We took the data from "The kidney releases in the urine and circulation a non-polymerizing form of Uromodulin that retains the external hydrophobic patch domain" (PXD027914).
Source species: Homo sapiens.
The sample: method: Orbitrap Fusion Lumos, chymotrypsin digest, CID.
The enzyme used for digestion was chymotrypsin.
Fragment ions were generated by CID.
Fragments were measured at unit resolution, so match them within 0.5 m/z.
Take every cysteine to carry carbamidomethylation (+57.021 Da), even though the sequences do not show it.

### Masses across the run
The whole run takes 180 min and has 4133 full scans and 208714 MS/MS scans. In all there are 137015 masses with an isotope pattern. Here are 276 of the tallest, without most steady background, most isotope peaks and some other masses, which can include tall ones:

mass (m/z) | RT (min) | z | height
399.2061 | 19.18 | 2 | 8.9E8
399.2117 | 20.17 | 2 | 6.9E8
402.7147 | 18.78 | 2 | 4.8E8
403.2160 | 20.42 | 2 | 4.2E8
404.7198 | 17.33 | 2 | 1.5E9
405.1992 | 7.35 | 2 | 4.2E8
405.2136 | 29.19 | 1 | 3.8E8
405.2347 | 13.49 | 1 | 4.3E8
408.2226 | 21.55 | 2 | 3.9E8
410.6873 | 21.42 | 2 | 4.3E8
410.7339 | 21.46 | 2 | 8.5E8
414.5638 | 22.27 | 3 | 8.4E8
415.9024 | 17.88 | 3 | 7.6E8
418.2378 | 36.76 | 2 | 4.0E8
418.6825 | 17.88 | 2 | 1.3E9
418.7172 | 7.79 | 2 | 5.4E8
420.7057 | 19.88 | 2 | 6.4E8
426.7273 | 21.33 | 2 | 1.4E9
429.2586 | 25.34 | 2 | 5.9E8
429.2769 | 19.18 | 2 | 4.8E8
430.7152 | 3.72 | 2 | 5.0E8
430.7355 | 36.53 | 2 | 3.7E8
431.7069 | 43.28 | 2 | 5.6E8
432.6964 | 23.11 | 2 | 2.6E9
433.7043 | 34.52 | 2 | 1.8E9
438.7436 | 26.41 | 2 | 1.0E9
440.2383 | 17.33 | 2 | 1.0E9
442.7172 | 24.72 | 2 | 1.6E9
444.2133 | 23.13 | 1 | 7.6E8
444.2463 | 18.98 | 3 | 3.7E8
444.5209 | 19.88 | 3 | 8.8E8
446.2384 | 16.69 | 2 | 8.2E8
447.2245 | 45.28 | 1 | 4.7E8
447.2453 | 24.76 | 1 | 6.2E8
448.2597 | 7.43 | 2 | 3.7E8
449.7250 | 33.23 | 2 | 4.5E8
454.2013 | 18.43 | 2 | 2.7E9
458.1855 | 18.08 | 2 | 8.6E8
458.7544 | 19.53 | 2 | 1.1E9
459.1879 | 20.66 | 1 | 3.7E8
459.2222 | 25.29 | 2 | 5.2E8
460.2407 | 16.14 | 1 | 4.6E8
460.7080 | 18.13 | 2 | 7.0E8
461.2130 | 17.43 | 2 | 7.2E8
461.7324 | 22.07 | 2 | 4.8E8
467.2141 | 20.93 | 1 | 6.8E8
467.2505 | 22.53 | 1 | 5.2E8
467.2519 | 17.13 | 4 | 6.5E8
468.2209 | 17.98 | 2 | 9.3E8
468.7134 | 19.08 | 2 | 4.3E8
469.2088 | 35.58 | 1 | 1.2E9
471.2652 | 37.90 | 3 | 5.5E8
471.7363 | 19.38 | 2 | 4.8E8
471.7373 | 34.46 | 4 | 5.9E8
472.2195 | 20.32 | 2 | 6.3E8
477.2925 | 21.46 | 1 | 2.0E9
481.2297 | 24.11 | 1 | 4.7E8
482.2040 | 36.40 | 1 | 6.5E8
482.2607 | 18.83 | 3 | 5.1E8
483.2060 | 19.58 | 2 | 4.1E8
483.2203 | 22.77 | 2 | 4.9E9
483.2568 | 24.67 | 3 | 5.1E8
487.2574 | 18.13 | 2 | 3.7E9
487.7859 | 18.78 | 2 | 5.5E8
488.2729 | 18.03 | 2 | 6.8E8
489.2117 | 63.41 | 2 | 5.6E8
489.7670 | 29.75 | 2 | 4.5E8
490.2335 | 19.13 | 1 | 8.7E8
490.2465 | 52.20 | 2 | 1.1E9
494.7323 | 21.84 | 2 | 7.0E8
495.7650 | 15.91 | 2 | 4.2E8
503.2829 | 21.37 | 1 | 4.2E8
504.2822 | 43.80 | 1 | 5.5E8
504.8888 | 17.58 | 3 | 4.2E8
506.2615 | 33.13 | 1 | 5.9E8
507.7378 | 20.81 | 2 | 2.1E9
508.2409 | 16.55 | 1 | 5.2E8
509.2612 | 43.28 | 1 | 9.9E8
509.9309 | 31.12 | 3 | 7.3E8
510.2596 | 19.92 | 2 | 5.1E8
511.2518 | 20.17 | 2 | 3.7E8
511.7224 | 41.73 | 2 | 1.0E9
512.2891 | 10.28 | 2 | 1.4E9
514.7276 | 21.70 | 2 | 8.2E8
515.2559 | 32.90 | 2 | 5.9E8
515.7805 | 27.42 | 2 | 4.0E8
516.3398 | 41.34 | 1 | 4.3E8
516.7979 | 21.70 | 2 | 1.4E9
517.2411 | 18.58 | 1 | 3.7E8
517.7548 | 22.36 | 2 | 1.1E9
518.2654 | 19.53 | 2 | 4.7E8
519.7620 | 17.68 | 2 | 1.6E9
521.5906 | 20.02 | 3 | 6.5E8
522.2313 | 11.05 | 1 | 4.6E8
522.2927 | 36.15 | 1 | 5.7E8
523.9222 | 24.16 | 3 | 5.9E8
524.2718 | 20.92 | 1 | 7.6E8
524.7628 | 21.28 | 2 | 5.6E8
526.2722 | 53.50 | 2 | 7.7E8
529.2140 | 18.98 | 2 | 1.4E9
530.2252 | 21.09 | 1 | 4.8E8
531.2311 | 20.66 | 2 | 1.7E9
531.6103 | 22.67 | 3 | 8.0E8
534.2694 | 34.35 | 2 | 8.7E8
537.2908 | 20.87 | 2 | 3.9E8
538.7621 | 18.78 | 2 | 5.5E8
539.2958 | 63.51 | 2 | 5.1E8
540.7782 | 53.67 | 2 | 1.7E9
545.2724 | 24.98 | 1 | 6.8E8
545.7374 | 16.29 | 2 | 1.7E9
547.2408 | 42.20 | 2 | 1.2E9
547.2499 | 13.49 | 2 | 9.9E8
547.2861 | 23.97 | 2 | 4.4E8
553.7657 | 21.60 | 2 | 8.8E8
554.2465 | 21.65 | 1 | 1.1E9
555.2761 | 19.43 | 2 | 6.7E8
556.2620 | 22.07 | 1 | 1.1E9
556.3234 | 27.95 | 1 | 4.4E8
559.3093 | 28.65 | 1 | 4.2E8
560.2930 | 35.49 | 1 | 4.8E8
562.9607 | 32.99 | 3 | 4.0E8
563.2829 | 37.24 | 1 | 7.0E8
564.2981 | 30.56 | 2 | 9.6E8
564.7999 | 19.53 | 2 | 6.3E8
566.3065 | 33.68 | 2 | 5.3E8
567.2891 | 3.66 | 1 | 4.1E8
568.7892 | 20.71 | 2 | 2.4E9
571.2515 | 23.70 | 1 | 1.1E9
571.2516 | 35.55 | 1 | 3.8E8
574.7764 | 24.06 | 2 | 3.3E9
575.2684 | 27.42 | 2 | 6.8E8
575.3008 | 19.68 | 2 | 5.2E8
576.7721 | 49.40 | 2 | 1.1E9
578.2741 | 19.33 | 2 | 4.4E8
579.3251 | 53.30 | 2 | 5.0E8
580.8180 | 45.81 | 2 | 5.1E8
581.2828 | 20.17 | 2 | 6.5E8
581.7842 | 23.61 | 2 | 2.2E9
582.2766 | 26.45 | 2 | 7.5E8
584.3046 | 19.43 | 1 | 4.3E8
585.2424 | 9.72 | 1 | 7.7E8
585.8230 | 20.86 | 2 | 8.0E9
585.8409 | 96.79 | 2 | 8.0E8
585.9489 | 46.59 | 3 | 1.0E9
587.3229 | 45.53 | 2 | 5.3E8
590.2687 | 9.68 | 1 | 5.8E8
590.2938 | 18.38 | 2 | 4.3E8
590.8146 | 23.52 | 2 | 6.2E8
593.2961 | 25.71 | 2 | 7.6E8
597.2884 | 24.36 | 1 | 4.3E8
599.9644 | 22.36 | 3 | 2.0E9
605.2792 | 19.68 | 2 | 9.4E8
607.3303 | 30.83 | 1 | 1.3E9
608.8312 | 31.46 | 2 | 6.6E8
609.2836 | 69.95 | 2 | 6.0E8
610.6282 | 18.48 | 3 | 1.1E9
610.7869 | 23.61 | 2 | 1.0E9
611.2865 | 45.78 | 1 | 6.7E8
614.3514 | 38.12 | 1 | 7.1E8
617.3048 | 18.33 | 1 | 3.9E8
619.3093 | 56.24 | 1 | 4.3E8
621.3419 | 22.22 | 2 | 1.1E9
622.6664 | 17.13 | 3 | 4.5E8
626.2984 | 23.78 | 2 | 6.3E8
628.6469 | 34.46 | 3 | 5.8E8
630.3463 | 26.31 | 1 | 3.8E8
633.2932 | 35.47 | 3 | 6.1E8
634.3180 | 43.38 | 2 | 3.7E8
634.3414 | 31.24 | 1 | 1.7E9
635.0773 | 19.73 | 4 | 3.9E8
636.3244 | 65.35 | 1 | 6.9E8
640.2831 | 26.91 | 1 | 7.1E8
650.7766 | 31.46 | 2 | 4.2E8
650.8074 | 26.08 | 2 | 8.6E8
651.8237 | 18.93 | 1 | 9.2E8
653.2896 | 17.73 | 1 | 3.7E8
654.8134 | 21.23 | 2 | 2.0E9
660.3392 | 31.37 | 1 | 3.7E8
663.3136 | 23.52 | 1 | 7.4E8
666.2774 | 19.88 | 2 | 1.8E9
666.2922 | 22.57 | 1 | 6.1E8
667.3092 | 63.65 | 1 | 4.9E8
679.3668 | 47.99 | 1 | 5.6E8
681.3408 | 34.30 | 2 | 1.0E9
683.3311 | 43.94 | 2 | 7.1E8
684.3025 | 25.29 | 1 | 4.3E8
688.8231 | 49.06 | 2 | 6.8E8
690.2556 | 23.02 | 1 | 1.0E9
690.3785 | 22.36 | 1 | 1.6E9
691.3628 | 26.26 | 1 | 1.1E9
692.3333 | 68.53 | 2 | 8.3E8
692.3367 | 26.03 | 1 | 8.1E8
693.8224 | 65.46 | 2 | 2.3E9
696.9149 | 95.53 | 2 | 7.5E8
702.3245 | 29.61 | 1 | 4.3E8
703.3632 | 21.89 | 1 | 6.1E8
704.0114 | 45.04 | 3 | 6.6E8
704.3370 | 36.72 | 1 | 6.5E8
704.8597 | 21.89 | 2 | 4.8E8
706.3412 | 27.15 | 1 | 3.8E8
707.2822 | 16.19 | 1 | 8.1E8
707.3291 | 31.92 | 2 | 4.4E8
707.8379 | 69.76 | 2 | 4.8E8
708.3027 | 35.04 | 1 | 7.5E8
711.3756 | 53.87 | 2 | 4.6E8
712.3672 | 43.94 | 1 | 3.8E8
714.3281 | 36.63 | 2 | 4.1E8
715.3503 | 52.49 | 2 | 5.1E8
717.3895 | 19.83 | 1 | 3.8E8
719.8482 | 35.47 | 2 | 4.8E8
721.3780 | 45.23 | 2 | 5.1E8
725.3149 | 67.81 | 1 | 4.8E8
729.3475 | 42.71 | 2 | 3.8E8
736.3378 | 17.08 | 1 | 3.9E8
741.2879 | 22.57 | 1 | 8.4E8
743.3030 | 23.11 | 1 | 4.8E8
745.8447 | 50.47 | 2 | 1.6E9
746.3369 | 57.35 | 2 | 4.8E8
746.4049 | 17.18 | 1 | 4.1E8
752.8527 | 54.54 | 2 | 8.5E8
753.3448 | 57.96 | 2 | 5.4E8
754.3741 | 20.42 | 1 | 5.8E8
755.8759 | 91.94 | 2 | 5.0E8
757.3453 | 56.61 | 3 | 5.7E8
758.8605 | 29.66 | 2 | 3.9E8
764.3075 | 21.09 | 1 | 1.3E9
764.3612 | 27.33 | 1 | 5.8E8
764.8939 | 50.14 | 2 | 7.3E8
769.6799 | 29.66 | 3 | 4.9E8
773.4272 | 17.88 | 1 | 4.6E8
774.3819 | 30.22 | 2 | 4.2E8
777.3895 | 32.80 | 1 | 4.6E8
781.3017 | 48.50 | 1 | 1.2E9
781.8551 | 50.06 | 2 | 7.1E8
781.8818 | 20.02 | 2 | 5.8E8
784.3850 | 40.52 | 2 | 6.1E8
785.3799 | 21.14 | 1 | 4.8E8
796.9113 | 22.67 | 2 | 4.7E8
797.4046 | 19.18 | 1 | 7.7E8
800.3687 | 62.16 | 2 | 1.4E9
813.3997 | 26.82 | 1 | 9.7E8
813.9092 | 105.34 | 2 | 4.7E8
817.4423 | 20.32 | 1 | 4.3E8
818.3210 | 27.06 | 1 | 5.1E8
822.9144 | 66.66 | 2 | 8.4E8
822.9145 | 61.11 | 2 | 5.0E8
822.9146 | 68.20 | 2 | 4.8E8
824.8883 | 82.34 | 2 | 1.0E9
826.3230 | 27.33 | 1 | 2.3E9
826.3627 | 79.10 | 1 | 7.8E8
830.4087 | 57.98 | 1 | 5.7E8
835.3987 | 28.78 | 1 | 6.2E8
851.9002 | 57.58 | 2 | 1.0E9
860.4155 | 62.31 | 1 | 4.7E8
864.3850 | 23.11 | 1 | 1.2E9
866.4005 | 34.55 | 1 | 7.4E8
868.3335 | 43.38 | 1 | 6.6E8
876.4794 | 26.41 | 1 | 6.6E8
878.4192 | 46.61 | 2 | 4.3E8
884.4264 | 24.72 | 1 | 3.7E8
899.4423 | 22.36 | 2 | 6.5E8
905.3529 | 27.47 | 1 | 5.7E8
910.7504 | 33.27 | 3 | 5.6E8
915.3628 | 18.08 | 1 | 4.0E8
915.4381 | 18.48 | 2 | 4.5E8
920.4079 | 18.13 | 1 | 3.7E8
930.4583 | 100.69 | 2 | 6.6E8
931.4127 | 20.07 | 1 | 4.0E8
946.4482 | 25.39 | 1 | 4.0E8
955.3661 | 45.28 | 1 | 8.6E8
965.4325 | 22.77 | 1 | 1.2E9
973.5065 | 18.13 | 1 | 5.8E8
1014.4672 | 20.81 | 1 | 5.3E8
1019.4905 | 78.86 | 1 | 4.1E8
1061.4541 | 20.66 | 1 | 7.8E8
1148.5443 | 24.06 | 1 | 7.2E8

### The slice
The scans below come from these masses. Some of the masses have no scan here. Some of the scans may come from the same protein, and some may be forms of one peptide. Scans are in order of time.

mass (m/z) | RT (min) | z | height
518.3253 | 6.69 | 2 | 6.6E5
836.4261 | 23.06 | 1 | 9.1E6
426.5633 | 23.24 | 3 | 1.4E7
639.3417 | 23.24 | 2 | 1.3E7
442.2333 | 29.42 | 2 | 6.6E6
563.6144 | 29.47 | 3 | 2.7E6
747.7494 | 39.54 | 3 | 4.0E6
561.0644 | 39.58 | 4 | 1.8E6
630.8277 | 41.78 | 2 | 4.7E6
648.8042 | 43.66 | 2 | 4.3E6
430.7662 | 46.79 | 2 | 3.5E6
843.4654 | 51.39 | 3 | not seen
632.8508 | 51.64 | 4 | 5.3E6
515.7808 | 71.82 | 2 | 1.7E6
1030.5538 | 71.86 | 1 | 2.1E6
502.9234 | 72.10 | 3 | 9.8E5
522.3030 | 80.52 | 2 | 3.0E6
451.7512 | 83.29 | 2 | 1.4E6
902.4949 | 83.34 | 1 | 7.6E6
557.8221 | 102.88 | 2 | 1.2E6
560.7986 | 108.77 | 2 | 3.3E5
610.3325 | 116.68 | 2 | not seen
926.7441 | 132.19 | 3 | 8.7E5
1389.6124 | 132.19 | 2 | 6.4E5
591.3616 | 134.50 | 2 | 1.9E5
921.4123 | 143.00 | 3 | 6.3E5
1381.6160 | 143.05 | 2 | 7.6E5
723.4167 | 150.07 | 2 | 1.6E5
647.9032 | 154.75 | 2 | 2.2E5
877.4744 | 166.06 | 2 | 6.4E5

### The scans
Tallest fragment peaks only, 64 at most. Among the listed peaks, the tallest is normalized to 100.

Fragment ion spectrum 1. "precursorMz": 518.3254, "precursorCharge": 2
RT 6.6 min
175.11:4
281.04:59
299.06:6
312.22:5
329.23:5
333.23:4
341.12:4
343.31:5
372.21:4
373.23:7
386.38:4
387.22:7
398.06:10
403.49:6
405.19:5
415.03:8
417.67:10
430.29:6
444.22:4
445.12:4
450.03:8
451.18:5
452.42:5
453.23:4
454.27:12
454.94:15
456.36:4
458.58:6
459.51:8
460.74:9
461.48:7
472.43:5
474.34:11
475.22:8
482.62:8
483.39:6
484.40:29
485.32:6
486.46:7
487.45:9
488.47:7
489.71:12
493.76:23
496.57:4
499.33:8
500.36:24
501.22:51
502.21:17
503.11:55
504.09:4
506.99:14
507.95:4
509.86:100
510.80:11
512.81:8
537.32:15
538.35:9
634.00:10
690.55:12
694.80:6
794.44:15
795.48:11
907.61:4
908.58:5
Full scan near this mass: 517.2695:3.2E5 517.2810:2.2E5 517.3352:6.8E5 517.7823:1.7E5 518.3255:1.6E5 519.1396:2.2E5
Annotation: 537.32 -> y4, 794.44 -> y7, 454.27 -> y8^2+, 398.06 -> y7^2+, 499.33 -> b5, 329.23 -> b3, 907.61 -> y8, 386.38 -> b4, 175.11 -> y1
Assignment: KLSGLPKHR
Certainty: 99%

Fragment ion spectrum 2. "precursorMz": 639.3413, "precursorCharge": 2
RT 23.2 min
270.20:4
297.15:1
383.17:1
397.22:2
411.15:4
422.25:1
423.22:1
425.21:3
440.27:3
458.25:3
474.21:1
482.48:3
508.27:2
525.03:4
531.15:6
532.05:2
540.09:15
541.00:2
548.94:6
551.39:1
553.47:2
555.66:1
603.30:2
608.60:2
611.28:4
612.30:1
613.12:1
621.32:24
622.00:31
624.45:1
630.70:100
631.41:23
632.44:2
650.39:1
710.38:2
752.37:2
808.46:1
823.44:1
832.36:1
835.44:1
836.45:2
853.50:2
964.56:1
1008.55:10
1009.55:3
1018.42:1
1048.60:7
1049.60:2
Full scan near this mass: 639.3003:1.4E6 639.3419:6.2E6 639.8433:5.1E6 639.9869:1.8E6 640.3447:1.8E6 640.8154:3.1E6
Annotation: 630.70 -> precursor-18^2+, 540.09 -> y4, 1048.60 -> y9, 548.94 -> b10^2+, 611.28 -> y5, 525.03 -> y9^2+, 425.21 -> y3, 710.38 -> y6, 541.00 -> y4 iso1, 1049.60 -> y9 iso1, 836.45 -> b8-17, 612.30 -> y5 iso1
Assignment: QTPKIVADKDY
Certainty: 99%

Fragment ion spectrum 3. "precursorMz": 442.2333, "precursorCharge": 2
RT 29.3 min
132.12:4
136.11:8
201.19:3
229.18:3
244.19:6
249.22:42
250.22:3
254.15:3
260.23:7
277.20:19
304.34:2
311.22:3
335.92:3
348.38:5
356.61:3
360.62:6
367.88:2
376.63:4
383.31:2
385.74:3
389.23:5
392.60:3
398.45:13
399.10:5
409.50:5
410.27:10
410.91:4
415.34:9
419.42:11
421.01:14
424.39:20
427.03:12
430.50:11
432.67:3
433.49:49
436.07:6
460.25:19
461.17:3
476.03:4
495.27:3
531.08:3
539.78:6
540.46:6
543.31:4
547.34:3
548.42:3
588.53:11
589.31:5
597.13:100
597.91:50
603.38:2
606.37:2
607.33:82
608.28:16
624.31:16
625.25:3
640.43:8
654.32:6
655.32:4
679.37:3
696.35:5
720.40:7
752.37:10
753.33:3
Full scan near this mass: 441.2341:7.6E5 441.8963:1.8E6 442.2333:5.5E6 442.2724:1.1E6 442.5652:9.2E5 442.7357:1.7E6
Annotation: 607.33 -> y5, 433.49 -> precursor-18^2+, 249.22 -> a2, 424.39 -> b3, 277.20 -> b2, 460.25 -> y4, 608.28 -> y5 iso1, 624.31 -> b5, 752.37 -> b6, 260.23 -> y2, 720.40 -> y6, 389.23 -> y3, 132.12 -> y1, 495.27 -> b4, 625.25 -> b5 iso1, 461.17 -> y4 iso1, 753.33 -> b6 iso1, 606.37 -> b5-18
Assignment: YLM(ox)AEKL
Certainty: 99%

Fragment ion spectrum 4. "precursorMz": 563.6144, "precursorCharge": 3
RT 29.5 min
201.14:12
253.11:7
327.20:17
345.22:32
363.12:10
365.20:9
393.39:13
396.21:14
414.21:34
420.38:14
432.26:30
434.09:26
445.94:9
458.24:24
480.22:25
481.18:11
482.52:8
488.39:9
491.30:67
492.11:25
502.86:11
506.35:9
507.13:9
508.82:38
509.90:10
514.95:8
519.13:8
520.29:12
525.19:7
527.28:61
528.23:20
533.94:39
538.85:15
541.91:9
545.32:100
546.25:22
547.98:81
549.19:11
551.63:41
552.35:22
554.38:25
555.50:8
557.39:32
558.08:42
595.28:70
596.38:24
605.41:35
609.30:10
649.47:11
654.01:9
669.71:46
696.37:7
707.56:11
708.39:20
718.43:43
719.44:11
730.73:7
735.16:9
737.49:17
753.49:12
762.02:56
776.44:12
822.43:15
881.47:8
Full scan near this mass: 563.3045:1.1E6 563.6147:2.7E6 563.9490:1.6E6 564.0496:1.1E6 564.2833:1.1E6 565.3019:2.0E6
Annotation: 545.32 -> b5-18, 547.98 -> b10^2+, 595.28 -> y5, 491.30 -> b9^2+, 508.82 -> b14^3+, 605.41 -> b11^2+, 434.09 -> b8^2+, 480.22 -> y4, 596.38 -> y5 iso1, 546.25 -> b5-18 iso1, 708.39 -> y6, 822.43 -> y7, 393.39 -> y3 or b3, 776.44 -> y14^2+, 520.29 -> y9^2+, 753.49 -> b14-18^2+, 707.56 -> b7, 506.35 -> b4, 365.20 -> a3, 488.39 -> b4-18
Assignment: HRVIGSGCNLDSARF
Certainty: 99%

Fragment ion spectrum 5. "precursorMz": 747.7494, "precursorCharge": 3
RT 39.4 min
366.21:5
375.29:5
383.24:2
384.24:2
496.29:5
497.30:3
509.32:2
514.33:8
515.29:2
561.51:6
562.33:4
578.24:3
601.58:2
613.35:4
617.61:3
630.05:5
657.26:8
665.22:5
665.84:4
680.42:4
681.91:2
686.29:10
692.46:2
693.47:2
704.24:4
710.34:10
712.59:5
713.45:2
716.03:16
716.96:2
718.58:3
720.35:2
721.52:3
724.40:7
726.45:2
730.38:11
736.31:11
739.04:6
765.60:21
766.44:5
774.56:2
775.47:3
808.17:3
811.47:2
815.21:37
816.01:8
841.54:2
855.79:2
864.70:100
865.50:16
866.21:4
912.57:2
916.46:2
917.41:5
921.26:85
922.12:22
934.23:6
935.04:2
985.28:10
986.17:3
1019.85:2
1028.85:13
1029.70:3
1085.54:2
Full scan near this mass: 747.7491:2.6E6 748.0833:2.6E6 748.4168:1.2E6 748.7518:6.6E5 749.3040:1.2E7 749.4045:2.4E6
Annotation: 864.70 -> y16^2+, 921.26 -> y17^2+, 815.21 -> y15^2+, 765.60 -> y14^2+, 716.03 -> y13^2+, 1028.85 -> y19^2+, 985.28 -> y18^2+, 686.29 -> y19^3+, 514.33 -> b5, 934.23 -> b18^2+, 630.05 -> y11^2+, 375.29 -> y3, 613.35 -> b6, 383.24 -> b4-18, 515.29 -> b5 iso1
Assignment: ANSKIVVVTAGVRQQEGESRL
Certainty: 99%

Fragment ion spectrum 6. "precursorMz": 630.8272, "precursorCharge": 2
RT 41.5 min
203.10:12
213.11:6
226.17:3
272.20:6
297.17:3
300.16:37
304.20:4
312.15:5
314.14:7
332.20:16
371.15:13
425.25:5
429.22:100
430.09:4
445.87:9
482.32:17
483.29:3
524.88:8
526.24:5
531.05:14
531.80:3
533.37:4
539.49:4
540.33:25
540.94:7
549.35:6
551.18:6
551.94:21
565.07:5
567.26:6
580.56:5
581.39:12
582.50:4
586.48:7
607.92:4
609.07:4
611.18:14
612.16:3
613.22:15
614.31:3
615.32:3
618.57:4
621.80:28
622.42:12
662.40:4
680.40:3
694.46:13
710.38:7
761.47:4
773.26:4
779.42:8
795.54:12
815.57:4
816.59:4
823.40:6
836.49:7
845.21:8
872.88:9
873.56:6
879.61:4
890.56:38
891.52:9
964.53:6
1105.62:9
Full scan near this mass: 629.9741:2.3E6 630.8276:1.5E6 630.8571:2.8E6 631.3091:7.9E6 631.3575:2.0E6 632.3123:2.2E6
Relative to scan 2, this peptide measures about 17.03 Da lighter. Recurring here: that scan's y3, y4, y5, y6 and y9^2+.
Annotation: 621.80 -> precursor-18^2+, 540.33 -> y4, 611.18 -> y5, 524.88 -> y9^2+, 836.49 -> b8, 710.38 -> y6, 964.53 -> b9, 213.11 -> b2, 823.40 -> y7, 551.18 -> b5, 425.25 -> y3, 533.37 -> b5-18, 297.17 -> y2, 612.16 -> y5 iso1
Assignment: (pyro)-QTPKIVADKDY
Certainty: 99%

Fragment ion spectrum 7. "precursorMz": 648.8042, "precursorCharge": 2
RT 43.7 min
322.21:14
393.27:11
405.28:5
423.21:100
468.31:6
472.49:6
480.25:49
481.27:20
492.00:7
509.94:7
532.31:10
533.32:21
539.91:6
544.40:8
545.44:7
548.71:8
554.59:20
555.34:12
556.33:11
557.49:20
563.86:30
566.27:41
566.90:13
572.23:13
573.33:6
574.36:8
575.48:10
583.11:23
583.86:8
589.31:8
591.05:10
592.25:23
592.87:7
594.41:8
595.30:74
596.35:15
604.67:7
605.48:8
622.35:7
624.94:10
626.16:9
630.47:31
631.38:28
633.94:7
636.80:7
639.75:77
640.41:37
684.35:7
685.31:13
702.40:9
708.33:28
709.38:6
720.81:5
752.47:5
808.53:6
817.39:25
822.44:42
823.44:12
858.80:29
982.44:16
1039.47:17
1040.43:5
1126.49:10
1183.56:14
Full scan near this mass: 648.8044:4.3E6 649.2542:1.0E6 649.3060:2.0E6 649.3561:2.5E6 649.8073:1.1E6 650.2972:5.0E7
Against scan 4, the neutral mass is about 392.23 Da lighter. Shared peaks include that scan's y4, y5, y6 and y7.
Annotation: 639.75 -> precursor-18^2+, 595.30 -> y5, 480.25 -> y4, 822.44 -> y7, 566.27 -> b11^2+, 563.86 -> y10^2+, 708.33 -> y6, 817.39 -> b8, 592.25 -> y11^2+, 481.27 -> y4 iso1, 1039.47 -> y9, 982.44 -> y8, 596.35 -> y5 iso1, 1183.56 -> y11, 322.21 -> y2, 572.23 -> b6-17, 685.31 -> b7-17, 823.44 -> y7 iso1, 393.27 -> y3, 1126.49 -> y10, 702.40 -> b7, 589.31 -> b6, 684.35 -> b7-18, 709.38 -> y6 iso1, 573.33 -> b6-17 iso1, 1040.43 -> y9 iso1
Assignment: IGSGCNLDSARF
Certainty: 99%

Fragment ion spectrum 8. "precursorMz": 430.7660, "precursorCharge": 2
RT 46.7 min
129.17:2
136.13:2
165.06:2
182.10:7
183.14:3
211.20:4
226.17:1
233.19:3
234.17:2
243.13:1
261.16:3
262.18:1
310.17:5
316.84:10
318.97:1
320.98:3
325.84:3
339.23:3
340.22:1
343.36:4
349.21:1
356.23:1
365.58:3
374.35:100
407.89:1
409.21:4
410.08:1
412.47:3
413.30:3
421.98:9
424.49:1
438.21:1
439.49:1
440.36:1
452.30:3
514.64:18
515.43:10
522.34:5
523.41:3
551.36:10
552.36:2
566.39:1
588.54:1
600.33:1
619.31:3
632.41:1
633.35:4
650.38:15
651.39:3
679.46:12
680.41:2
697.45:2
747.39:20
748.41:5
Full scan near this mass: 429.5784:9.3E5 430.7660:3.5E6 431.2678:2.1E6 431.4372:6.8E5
Annotation: 374.35 -> y6^2+, 747.39 -> y6, 650.38 -> y5, 679.46 -> b6, 551.36 -> b5, 421.98 -> precursor-18^2+, 182.10 -> y1, 522.34 -> y4, 310.17 -> y2, 748.41 -> y6 iso1, 409.21 -> y3, 211.20 -> b2, 633.35 -> y5-17, 325.84 -> y5^2+, 651.39 -> y5 iso1, 452.30 -> b4, 339.23 -> b3, 165.06 -> y1-17, 680.41 -> b6 iso1, 552.36 -> b5 iso1, 410.08 -> y3 iso1
Assignment: IPQIVKY
Certainty: 99%

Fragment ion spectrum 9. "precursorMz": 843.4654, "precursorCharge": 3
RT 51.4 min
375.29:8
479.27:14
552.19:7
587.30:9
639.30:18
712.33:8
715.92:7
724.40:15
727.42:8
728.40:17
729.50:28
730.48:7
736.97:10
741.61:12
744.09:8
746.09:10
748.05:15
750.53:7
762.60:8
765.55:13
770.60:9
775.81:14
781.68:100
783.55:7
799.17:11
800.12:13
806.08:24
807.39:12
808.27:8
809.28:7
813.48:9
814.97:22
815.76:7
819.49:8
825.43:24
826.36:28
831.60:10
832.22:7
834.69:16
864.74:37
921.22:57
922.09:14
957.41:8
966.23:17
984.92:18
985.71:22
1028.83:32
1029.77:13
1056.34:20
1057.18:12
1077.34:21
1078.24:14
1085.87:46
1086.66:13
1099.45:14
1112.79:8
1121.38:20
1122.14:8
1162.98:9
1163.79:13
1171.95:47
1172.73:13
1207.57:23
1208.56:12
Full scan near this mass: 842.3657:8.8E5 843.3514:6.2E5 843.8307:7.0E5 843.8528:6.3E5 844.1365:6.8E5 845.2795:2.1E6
Compared with scan 5, this peptide measures about 287.15 Da heavier. The peaks in common include that scan's y3, y13^2+, y14^2+, y15^2+, y16^2+, y17^2+ and y19^2+. Moved by the same mass, divided by the ion's charge: that scan's y19^3+ to 781.68 (y22^3+ here).
Annotation: 781.68 -> y22^3+, 921.22 -> y17^2+, 1171.95 -> y22^2+, 1085.87 -> y20^2+, 864.74 -> y16^2+, 1028.83 -> y19^2+, 814.97 -> y15^2+, 1121.38 -> y21^2+ or b22^2+, 984.92 -> b19^2+ or y18^2+, 748.05 -> y21^3+ or b22^3+, 724.40 -> y20^3+, 765.55 -> y14^2+, 375.29 -> y3, 715.92 -> y13^2+
Assignment: SVTANSKIVVVTAGVRQQEGESRL
Certainty: 99%

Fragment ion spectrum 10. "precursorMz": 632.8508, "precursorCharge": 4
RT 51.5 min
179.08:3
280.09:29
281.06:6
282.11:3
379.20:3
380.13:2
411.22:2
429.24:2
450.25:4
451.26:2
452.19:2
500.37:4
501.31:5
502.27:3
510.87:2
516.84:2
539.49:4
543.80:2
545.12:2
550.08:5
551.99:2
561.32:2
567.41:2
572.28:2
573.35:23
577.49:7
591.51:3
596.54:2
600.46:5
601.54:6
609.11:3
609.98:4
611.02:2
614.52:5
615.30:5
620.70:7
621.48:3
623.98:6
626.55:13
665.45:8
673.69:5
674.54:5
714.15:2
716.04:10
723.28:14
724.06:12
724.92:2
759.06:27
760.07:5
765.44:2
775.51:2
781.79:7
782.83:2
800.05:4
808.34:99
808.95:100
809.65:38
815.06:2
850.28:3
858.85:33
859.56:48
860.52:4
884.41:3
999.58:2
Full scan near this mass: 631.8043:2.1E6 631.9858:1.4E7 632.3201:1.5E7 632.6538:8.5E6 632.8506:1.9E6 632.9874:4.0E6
Annotation: 716.04 -> y13^2+, 665.45 -> y12^2+, 600.46 -> b12^2+, 815.06 -> y15^2+, 561.32 -> y5, 999.58 -> b10
Assignment: SVTANSKIVVVTAGVRQQEGESRL
Certainty: 90%

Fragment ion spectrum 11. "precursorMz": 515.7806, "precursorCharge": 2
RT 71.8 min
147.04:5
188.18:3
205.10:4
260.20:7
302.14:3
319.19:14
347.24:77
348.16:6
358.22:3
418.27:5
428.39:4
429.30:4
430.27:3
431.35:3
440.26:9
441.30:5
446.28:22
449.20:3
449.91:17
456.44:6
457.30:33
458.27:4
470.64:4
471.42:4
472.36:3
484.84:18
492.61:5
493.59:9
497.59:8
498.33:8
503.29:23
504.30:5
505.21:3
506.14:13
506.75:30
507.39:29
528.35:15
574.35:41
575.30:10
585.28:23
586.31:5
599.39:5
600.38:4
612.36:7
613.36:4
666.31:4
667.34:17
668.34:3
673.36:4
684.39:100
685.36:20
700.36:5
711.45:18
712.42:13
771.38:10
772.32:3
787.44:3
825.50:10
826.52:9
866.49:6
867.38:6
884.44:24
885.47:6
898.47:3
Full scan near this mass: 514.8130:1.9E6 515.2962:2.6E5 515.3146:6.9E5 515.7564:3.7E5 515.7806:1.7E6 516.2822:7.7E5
Annotation: 684.39 -> b8, 347.24 -> y3, 574.35 -> y6, 457.30 -> b5, 506.75 -> precursor-18^2+, 884.44 -> b10, 503.29 -> y5, 585.28 -> b7, 446.28 -> y4, 685.36 -> b8 iso1, 667.34 -> b8-17, 528.35 -> b6, 771.38 -> b9, 575.30 -> y6 iso1, 440.26 -> b5-17, 260.20 -> y2, 866.49 -> b10-18, 885.47 -> b10 iso1, 504.30 -> y5 iso1, 147.04 -> y1, 586.31 -> b7 iso1, 458.27 -> b5 iso1, 666.31 -> b8-18, 673.36 -> y7, 668.34 -> b8-17 iso1, 787.44 -> y8, 772.32 -> b9 iso1, 358.22 -> b4
Assignment: SGVNVAGVSLQ
Certainty: 99%

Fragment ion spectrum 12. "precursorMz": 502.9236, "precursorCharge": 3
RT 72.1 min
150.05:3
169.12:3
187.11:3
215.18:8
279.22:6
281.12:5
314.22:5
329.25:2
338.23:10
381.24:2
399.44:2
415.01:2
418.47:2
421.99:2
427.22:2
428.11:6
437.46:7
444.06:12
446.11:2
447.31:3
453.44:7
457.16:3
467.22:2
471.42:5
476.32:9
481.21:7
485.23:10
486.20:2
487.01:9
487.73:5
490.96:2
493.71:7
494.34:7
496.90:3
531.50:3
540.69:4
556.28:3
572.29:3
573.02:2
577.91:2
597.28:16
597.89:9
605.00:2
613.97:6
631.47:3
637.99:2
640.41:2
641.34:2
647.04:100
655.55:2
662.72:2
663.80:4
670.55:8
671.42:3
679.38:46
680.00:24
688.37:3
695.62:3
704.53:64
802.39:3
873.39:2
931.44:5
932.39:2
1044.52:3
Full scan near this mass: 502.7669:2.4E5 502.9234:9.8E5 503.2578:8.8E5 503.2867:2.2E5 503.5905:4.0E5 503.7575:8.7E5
Annotation: 647.04 -> y11^2+, 704.53 -> y12^2+, 679.38 -> b12^2+, 597.28 -> y10^2+, 476.32 -> y8^2+, 215.18 -> b2, 670.55 -> b12-18^2+, 613.97 -> b11^2+, 281.12 -> y2, 314.22 -> b3, 187.11 -> a2, 150.05 -> y1, 556.28 -> b5, 427.22 -> b4, 467.22 -> y4
Assignment: VDVLEDKLKGEMM
Certainty: 50%
Competing matches: VDVIEDKLKGEMM - 50%
I/L variants: identical fragment masses.

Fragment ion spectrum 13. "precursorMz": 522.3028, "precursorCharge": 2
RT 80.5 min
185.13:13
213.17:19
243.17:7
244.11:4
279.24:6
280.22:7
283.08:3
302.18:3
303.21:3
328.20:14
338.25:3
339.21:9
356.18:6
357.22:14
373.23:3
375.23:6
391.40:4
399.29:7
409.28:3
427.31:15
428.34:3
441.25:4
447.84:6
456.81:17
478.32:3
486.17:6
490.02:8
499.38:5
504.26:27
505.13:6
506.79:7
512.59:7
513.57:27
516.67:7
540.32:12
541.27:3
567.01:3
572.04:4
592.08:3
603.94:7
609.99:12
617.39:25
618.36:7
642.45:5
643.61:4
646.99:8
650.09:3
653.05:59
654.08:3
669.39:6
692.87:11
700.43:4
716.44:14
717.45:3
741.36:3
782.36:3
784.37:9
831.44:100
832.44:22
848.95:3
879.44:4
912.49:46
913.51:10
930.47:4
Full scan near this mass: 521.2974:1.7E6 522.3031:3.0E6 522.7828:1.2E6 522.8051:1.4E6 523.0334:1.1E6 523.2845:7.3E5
Annotation: 831.44 -> y7, 912.49 -> b8, 513.57 -> precursor-18^2+, 504.26 -> y4, 617.39 -> y5, 832.44 -> y7 iso1, 213.17 -> b2, 456.81 -> b8^2+ or y8-18^2+, 427.31 -> b4, 716.44 -> y6, 357.22 -> y3-18, 328.20 -> b3, 185.13 -> a2, 540.32 -> b5, 784.37 -> b7, 399.29 -> a4, 618.36 -> y5 iso1, 243.17 -> y2-17, 375.23 -> y3, 486.17 -> y4-18, 505.13 -> y4 iso1, 669.39 -> b6, 930.47 -> y8, 541.27 -> b5 iso1, 717.45 -> y6 iso1, 409.28 -> b4-18, 428.34 -> b4 iso1
Assignment: LVDVLEDKL
Certainty: 50%
Competing matches: LVDVIEDKL - 50%
I/L variants: identical fragment masses.

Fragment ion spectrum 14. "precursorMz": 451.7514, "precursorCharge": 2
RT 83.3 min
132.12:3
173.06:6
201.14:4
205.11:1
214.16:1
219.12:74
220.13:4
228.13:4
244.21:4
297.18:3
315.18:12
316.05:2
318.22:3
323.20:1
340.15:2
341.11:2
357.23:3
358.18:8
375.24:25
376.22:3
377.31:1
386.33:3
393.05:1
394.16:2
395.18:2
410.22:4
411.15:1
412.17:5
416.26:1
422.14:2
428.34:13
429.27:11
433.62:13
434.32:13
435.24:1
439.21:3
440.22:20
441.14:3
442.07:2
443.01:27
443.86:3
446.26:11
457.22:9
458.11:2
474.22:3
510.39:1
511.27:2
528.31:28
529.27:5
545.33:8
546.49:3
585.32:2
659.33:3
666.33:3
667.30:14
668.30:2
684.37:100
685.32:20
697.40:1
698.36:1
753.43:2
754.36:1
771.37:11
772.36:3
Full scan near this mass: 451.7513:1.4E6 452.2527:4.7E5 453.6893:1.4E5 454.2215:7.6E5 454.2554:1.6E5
Relative to scan 11, this peptide measures about 128.06 Da lighter. The peaks in common include that scan's b4, b5, b6, b7, b8 and b9. Shifted by that mass: that scan's y2 to 132.12 (y1 here), y3 to 219.12 (y2 here), y4 to 318.22 (y3 here), y5 to 375.24 (y4 here), y6 to 446.26 (y5 here).
Annotation: 684.37 -> b8, 219.12 -> y2, 528.31 -> b6, 443.01 -> precursor-18^2+, 375.24 -> y4, 685.32 -> b8 iso1, 440.22 -> b5-17, 667.30 -> b8-17, 428.34 -> y5-18, 771.37 -> b9, 446.26 -> y5, 457.22 -> b5, 358.18 -> b4, 545.33 -> y6, 529.27 -> b6 iso1, 201.14 -> y2-18, 244.21 -> b3, 318.22 -> y3, 659.33 -> y7, 666.33 -> b8-18, 376.22 -> y4 iso1, 357.23 -> y4-18, 546.49 -> y6 iso1, 772.36 -> b9 iso1, 439.21 -> b5-18, 441.14 -> b5-17 iso1, 132.12 -> y1, 753.43 -> b9-18, 668.30 -> b8-17 iso1, 511.27 -> b6-17, 585.32 -> b7, 458.11 -> b5 iso1
Assignment: SGVNVAGVSL
Certainty: 99%

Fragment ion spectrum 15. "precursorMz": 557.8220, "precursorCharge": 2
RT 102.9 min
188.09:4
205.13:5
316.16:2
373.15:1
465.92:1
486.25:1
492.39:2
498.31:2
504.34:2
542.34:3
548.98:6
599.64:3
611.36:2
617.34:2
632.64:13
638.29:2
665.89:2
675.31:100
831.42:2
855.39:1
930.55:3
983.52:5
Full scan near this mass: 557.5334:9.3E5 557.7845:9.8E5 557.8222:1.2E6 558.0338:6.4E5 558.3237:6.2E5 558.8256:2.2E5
Annotation: 548.98 -> precursor-18^2+, 983.52 -> b9, 930.55 -> y8, 611.36 -> b6, 498.31 -> b5, 831.42 -> y7, 492.39 -> b9^2+, 617.34 -> y5, 504.34 -> y4, 486.25 -> y4-18, 855.39 -> b8
Assignment: ALVDVLEDKL
Certainty: 65%
Competing matches: ALVDVIEDKL - 25%
I/L variants: identical fragment masses.

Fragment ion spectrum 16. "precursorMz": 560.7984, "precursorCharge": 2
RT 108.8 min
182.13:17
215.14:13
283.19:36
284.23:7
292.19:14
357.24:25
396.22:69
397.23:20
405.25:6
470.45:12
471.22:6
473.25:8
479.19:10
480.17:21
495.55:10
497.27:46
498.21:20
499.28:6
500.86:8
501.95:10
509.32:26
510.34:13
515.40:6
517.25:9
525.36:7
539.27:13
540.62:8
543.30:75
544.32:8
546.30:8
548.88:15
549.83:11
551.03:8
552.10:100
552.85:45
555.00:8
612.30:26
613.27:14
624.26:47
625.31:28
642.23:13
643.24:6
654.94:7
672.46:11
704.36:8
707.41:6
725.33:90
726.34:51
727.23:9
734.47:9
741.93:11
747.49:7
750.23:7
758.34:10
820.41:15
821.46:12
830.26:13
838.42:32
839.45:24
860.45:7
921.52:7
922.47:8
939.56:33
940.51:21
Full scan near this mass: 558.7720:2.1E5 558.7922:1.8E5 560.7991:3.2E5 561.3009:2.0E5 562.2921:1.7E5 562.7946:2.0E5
Annotation: 552.10 -> precursor-18^2+, 725.33 -> b7, 396.22 -> y3, 726.34 -> b7 iso1, 624.26 -> y5, 497.27 -> b5, 283.19 -> y2 or b3-18, 939.56 -> b9, 838.42 -> b8, 509.32 -> y4, 612.30 -> b6, 940.51 -> b9 iso1, 480.17 -> b5-17, 397.23 -> y3 iso1, 498.21 -> b5 iso1, 182.13 -> y1, 820.41 -> y7, 613.27 -> b6 iso1, 479.19 -> b5-18, 922.47 -> b9-17, 921.52 -> b9-18, 707.41 -> b7-18
Assignment: VSNPVDILTY
Certainty: 99%

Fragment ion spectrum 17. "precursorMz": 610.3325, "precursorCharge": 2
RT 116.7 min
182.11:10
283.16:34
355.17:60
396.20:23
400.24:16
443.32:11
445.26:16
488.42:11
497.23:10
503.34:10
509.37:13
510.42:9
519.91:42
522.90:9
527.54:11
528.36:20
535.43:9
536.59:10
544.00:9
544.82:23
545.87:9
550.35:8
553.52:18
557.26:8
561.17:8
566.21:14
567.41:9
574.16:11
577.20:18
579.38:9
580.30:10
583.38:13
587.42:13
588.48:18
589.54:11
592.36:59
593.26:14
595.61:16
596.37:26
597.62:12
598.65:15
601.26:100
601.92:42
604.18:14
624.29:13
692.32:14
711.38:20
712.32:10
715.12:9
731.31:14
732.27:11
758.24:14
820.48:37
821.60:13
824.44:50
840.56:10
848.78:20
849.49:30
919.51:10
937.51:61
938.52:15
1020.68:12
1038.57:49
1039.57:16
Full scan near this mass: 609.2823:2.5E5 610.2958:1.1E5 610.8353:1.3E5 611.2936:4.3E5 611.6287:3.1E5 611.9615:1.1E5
Against scan 16, this peptide measures about 99.07 Da heavier. Shared peaks include scan 16's y1, y3, y4, y5 and y7. Moved by the same mass: that scan's b5 to 596.37 (b6 here), b6 to 711.38 (b7 here), b7 to 824.44 (b8 here), b8 to 937.51 (b9 here), b9 to 1038.57 (b10 here).
Annotation: 601.26 -> precursor-18^2+, 937.51 -> b9, 824.44 -> b8, 1038.57 -> b10, 820.48 -> y7, 283.16 -> y2, 596.37 -> b6, 396.20 -> y3, 711.38 -> b7, 1039.57 -> b10 iso1, 400.24 -> b4, 938.52 -> b9 iso1, 821.60 -> y7 iso1, 624.29 -> y5, 509.37 -> y4, 1020.68 -> b10-18, 712.32 -> b7 iso1, 919.51 -> b9-18, 182.11 -> y1, 497.23 -> b5, 579.38 -> b6-17
Assignment: VVSNPVDILTY
Certainty: 99%

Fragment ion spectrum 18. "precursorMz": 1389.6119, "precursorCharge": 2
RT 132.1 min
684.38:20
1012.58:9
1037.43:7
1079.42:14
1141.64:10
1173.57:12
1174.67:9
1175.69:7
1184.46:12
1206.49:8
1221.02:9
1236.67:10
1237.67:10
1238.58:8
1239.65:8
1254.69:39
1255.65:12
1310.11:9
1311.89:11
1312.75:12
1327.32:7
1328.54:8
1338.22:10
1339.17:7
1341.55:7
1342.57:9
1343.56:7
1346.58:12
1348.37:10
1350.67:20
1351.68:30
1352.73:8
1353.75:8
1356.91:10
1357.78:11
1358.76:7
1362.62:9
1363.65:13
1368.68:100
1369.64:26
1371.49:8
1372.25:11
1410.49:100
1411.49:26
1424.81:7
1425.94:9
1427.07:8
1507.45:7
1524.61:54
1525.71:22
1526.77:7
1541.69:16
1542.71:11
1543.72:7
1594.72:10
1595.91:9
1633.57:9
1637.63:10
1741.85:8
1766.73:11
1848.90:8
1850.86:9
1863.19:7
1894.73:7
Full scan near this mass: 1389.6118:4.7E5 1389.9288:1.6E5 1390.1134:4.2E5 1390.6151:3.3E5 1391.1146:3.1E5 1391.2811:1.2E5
Annotation: 1410.49 -> y12, 1368.68 -> b14, 1524.61 -> y13, 1254.69 -> b13, 1351.68 -> b14-17, 1411.49 -> y12 iso1, 1369.64 -> b14 iso1, 1525.71 -> y13 iso1, 684.38 -> b8, 1350.67 -> b14-18, 1184.46 -> y10, 1255.65 -> b13 iso1, 1766.73 -> y15, 1594.72 -> b16, 1237.67 -> b13-17, 1236.67 -> b13-18, 1637.63 -> y14, 1141.64 -> b12, 1595.91 -> b16 iso1, 1012.58 -> b11, 1352.73 -> b14-17 iso1, 1238.58 -> b13-17 iso1, 1741.85 -> b17, 1037.43 -> y9, 1507.45 -> y13-17, 1894.73 -> y16
Assignment: SGVNVAGVSLQELNPEM(ox)GTDNDSENW
Certainty: 90%

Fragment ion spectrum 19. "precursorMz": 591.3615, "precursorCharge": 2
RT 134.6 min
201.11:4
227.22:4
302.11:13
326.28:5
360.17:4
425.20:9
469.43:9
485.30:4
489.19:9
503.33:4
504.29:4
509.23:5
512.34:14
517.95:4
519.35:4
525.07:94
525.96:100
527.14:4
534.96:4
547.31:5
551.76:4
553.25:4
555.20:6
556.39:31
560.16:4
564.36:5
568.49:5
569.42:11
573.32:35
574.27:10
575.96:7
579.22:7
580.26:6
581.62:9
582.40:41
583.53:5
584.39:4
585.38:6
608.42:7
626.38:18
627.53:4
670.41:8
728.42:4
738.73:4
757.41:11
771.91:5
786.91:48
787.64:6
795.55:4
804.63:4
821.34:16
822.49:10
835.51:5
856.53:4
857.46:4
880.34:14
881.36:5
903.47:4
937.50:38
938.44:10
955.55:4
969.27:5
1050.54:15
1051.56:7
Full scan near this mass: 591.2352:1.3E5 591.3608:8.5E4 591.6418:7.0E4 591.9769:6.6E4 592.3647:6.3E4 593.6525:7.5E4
Annotation: 582.40 -> precursor-18^2+, 937.50 -> b9, 556.39 -> y5, 626.38 -> b6, 1050.54 -> b10, 512.34 -> b5, 757.41 -> y7, 938.44 -> b9 iso1, 425.20 -> b4, 670.41 -> y6, 608.42 -> b6-18, 326.28 -> b3, 360.17 -> y3, 955.55 -> y9, 627.53 -> b6 iso1, 856.53 -> y8
Assignment: IIVVSNPVDIL
Certainty: 85%
Competing matches: ILVVSNPVDIL - 15%
I/L variants: identical fragment masses.

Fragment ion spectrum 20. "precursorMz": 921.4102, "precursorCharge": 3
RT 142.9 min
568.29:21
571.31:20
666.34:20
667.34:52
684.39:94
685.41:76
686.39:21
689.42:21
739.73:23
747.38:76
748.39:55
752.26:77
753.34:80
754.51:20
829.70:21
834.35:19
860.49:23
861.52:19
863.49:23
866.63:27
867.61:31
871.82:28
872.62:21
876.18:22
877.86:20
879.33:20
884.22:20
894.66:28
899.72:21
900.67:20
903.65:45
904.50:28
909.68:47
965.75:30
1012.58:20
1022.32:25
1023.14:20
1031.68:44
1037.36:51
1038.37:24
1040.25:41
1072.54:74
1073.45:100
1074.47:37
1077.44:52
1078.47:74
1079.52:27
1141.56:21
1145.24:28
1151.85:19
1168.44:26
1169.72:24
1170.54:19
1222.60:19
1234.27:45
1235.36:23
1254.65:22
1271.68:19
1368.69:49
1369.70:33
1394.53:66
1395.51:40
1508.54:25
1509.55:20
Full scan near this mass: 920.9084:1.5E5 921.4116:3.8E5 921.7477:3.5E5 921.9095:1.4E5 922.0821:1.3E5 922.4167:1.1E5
Relative to scan 18, the neutral mass is about 16.00 Da lighter. Recurring here: that scan's b8, b11, b12, b13, b14 and y9. Shifted by that mass: scan 18's y10 to 1168.44, y12 to 1394.53, y13 to 1508.54.
Annotation: 684.39 -> b8, 753.34 -> b9-18, 1394.53 -> y12, 1037.36 -> y9, 1368.69 -> b14, 1395.51 -> y12 iso1, 1369.70 -> b14 iso1, 1168.44 -> y10, 1508.54 -> y13, 1038.37 -> y9 iso1, 863.49 -> b17^2+, 1254.65 -> b13, 1141.56 -> b12, 568.29 -> b7-17, 1012.58 -> b11, 666.34 -> b8-18, 1509.55 -> y13 iso1, 754.51 -> b9-18 iso1, 879.33 -> y7, 1222.60 -> b24^2+
Assignment: SGVNVAGVSLQELNPEMGTDNDSENW
Certainty: 90%

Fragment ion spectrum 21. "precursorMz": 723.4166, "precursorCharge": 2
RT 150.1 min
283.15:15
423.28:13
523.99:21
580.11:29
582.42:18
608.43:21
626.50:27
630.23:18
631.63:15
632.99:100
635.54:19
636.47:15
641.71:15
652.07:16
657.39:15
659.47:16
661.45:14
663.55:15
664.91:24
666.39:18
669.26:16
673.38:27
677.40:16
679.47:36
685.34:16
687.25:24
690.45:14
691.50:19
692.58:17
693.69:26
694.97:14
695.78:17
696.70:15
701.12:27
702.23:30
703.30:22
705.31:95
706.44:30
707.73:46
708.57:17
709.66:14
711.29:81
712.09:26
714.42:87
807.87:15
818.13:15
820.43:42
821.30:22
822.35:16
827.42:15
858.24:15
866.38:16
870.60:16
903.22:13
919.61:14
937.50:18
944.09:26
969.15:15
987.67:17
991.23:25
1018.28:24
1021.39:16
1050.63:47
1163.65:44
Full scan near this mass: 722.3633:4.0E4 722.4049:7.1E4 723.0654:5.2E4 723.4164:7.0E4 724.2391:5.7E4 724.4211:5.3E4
Against scan 17, the neutral mass is about 226.17 Da heavier. Shared peaks include scan 17's y2 and y7. Moved by the same mass: that scan's b4 to 626.50 (b6 here), b7 to 937.50 (b9 here), b8 to 1050.63 (b10 here), b9 to 1163.65 (b11 here).
Annotation: 714.42 -> precursor-18^2+, 1050.63 -> b10, 1163.65 -> b11, 820.43 -> y7, 626.50 -> b6, 821.30 -> y7 iso1, 608.43 -> b6-18, 937.50 -> b9, 1021.39 -> y9, 283.15 -> y2, 919.61 -> b9-18
Assignment: IIVVSNPVDILTY
Certainty: 85%
Competing matches: ILVVSNPVDILTY - 15%
I/L variants: identical fragment masses.

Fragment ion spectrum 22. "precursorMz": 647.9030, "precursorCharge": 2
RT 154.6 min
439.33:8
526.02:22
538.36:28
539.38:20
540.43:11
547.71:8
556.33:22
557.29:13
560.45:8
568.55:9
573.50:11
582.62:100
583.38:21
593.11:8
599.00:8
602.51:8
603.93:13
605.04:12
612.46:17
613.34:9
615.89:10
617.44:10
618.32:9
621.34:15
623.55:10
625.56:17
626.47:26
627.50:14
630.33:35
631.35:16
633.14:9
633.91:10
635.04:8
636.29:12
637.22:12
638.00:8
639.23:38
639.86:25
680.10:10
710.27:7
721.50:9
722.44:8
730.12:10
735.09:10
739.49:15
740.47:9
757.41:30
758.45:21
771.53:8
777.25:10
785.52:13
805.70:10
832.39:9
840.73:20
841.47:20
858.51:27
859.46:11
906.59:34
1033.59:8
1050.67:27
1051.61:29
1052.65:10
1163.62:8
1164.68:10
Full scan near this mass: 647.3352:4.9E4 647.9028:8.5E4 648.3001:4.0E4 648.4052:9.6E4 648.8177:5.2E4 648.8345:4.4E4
Compared with scan 19, the neutral mass is about 113.08 Da heavier. The peaks in common include scan 19's y5 and y7. Shifted by that mass: scan 19's b3 to 439.33 (b4 here), b4 to 538.36 (b5 here), b6 to 739.49 (b7 here), b9 to 1050.67 (b10 here).
Annotation: 639.23 -> precursor-18^2+, 757.41 -> y7, 1051.61 -> y10-17, 538.36 -> b5, 1050.67 -> b10, 556.33 -> y5, 739.49 -> b7, 1052.65 -> y10-17 iso1, 1164.68 -> y11-17, 721.50 -> b7-18, 740.47 -> b7 iso1, 1033.59 -> b10-17, 439.33 -> b4
Assignment: IIIVVSNPVDIL
Certainty: 99%

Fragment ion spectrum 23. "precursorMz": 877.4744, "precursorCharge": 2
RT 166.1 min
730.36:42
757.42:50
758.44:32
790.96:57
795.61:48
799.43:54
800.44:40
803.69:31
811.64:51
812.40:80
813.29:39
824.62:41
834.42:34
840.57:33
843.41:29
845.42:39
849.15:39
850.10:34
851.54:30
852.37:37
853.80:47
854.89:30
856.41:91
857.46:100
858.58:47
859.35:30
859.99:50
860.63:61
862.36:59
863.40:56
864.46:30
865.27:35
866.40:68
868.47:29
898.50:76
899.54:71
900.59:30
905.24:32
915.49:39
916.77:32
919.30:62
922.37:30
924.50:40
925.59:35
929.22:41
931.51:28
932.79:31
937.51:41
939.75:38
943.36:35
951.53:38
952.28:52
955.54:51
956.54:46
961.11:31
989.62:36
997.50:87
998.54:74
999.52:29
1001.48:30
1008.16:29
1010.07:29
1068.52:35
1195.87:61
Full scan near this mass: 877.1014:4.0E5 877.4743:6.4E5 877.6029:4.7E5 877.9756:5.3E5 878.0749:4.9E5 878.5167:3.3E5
Annotation: 856.41 -> y8, 997.50 -> b9, 898.50 -> b8, 799.43 -> b7, 955.54 -> y9, 757.42 -> y7, 1068.52 -> y10, 758.44 -> y7 iso1, 868.47 -> precursor-18^2+
Assignment: SPDCIIIVVSNPVDIL
Certainty: 30%

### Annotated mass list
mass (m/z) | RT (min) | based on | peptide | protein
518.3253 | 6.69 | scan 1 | KLSGLPKHR | LDHB
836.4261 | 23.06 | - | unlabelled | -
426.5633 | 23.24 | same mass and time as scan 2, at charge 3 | QTPKIVADKDY | LDHB
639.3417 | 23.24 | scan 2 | QTPKIVADKDY | LDHB
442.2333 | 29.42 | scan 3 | YLM(ox)AEKL | LDHB
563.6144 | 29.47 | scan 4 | HRVIGSGCNLDSARF | LDHB
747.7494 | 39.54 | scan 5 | ANSKIVVVTAGVRQQEGESRL | LDHB
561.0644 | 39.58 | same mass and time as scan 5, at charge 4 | ANSKIVVVTAGVRQQEGESRL | LDHB
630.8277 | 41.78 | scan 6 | (pyro)-QTPKIVADKDY | LDHB
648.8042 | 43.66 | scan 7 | IGSGCNLDSARF | LDHB (or a close relative)
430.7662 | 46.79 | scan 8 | IPQIVKY | LDHB
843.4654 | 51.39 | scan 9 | SVTANSKIVVVTAGVRQQEGESRL | LDHB
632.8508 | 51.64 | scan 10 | SVTANSKIVVVTAGVRQQEGESRL | LDHB
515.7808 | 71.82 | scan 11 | SGVNVAGVSLQ | LDHB
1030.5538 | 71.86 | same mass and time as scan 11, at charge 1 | SGVNVAGVSLQ | LDHB
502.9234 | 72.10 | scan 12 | VDVLEDKLKGEMM (I or L uncertain) | LDHB (or a close relative)
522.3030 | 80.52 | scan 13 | LVDVLEDKL (I or L uncertain) | LDHB (or a close relative)
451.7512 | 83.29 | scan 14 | SGVNVAGVSL | LDHB
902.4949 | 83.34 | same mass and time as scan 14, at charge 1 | SGVNVAGVSL | LDHB
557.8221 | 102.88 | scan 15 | ALVDVLEDKL (I or L uncertain) | LDHB (or a close relative)
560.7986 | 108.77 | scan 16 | VSNPVDILTY | LDHB (or a close relative)
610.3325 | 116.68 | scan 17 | VVSNPVDILTY | LDHB (or a close relative)
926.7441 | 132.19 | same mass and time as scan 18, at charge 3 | SGVNVAGVSLQELNPEM(ox)GTDNDSENW | LDHB
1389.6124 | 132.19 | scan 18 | SGVNVAGVSLQELNPEM(ox)GTDNDSENW | LDHB
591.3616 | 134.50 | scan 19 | IIVVSNPVDIL | LDHB (or a close relative)
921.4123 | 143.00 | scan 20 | SGVNVAGVSLQELNPEMGTDNDSENW | LDHB
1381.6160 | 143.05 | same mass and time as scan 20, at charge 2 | SGVNVAGVSLQELNPEMGTDNDSENW | LDHB
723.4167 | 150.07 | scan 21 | IIVVSNPVDILTY | LDHB (or a close relative)
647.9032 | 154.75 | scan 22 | IIIVVSNPVDIL | LDHB
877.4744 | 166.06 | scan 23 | SPDCIIIVVSNPVDIL (only a guess) | LDHB, if the peptide is right

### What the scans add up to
- Scans 1, 2, 3, 4, 5, 6, 7, 8, 9, 10, 11, 12, 13, 14, 15, 16, 17, 18, 19, 20, 21 and 22: 19 peptides of L-lactate dehydrogenase B chain (LDHB, P07195). These scans cover residues 50-64, 74-108, 122-128, 133-146, 150-171, 173-179 and 203-228 of its 334 residues. 8 of the peptides could also come from a close relative. Scan 23 may belong here too.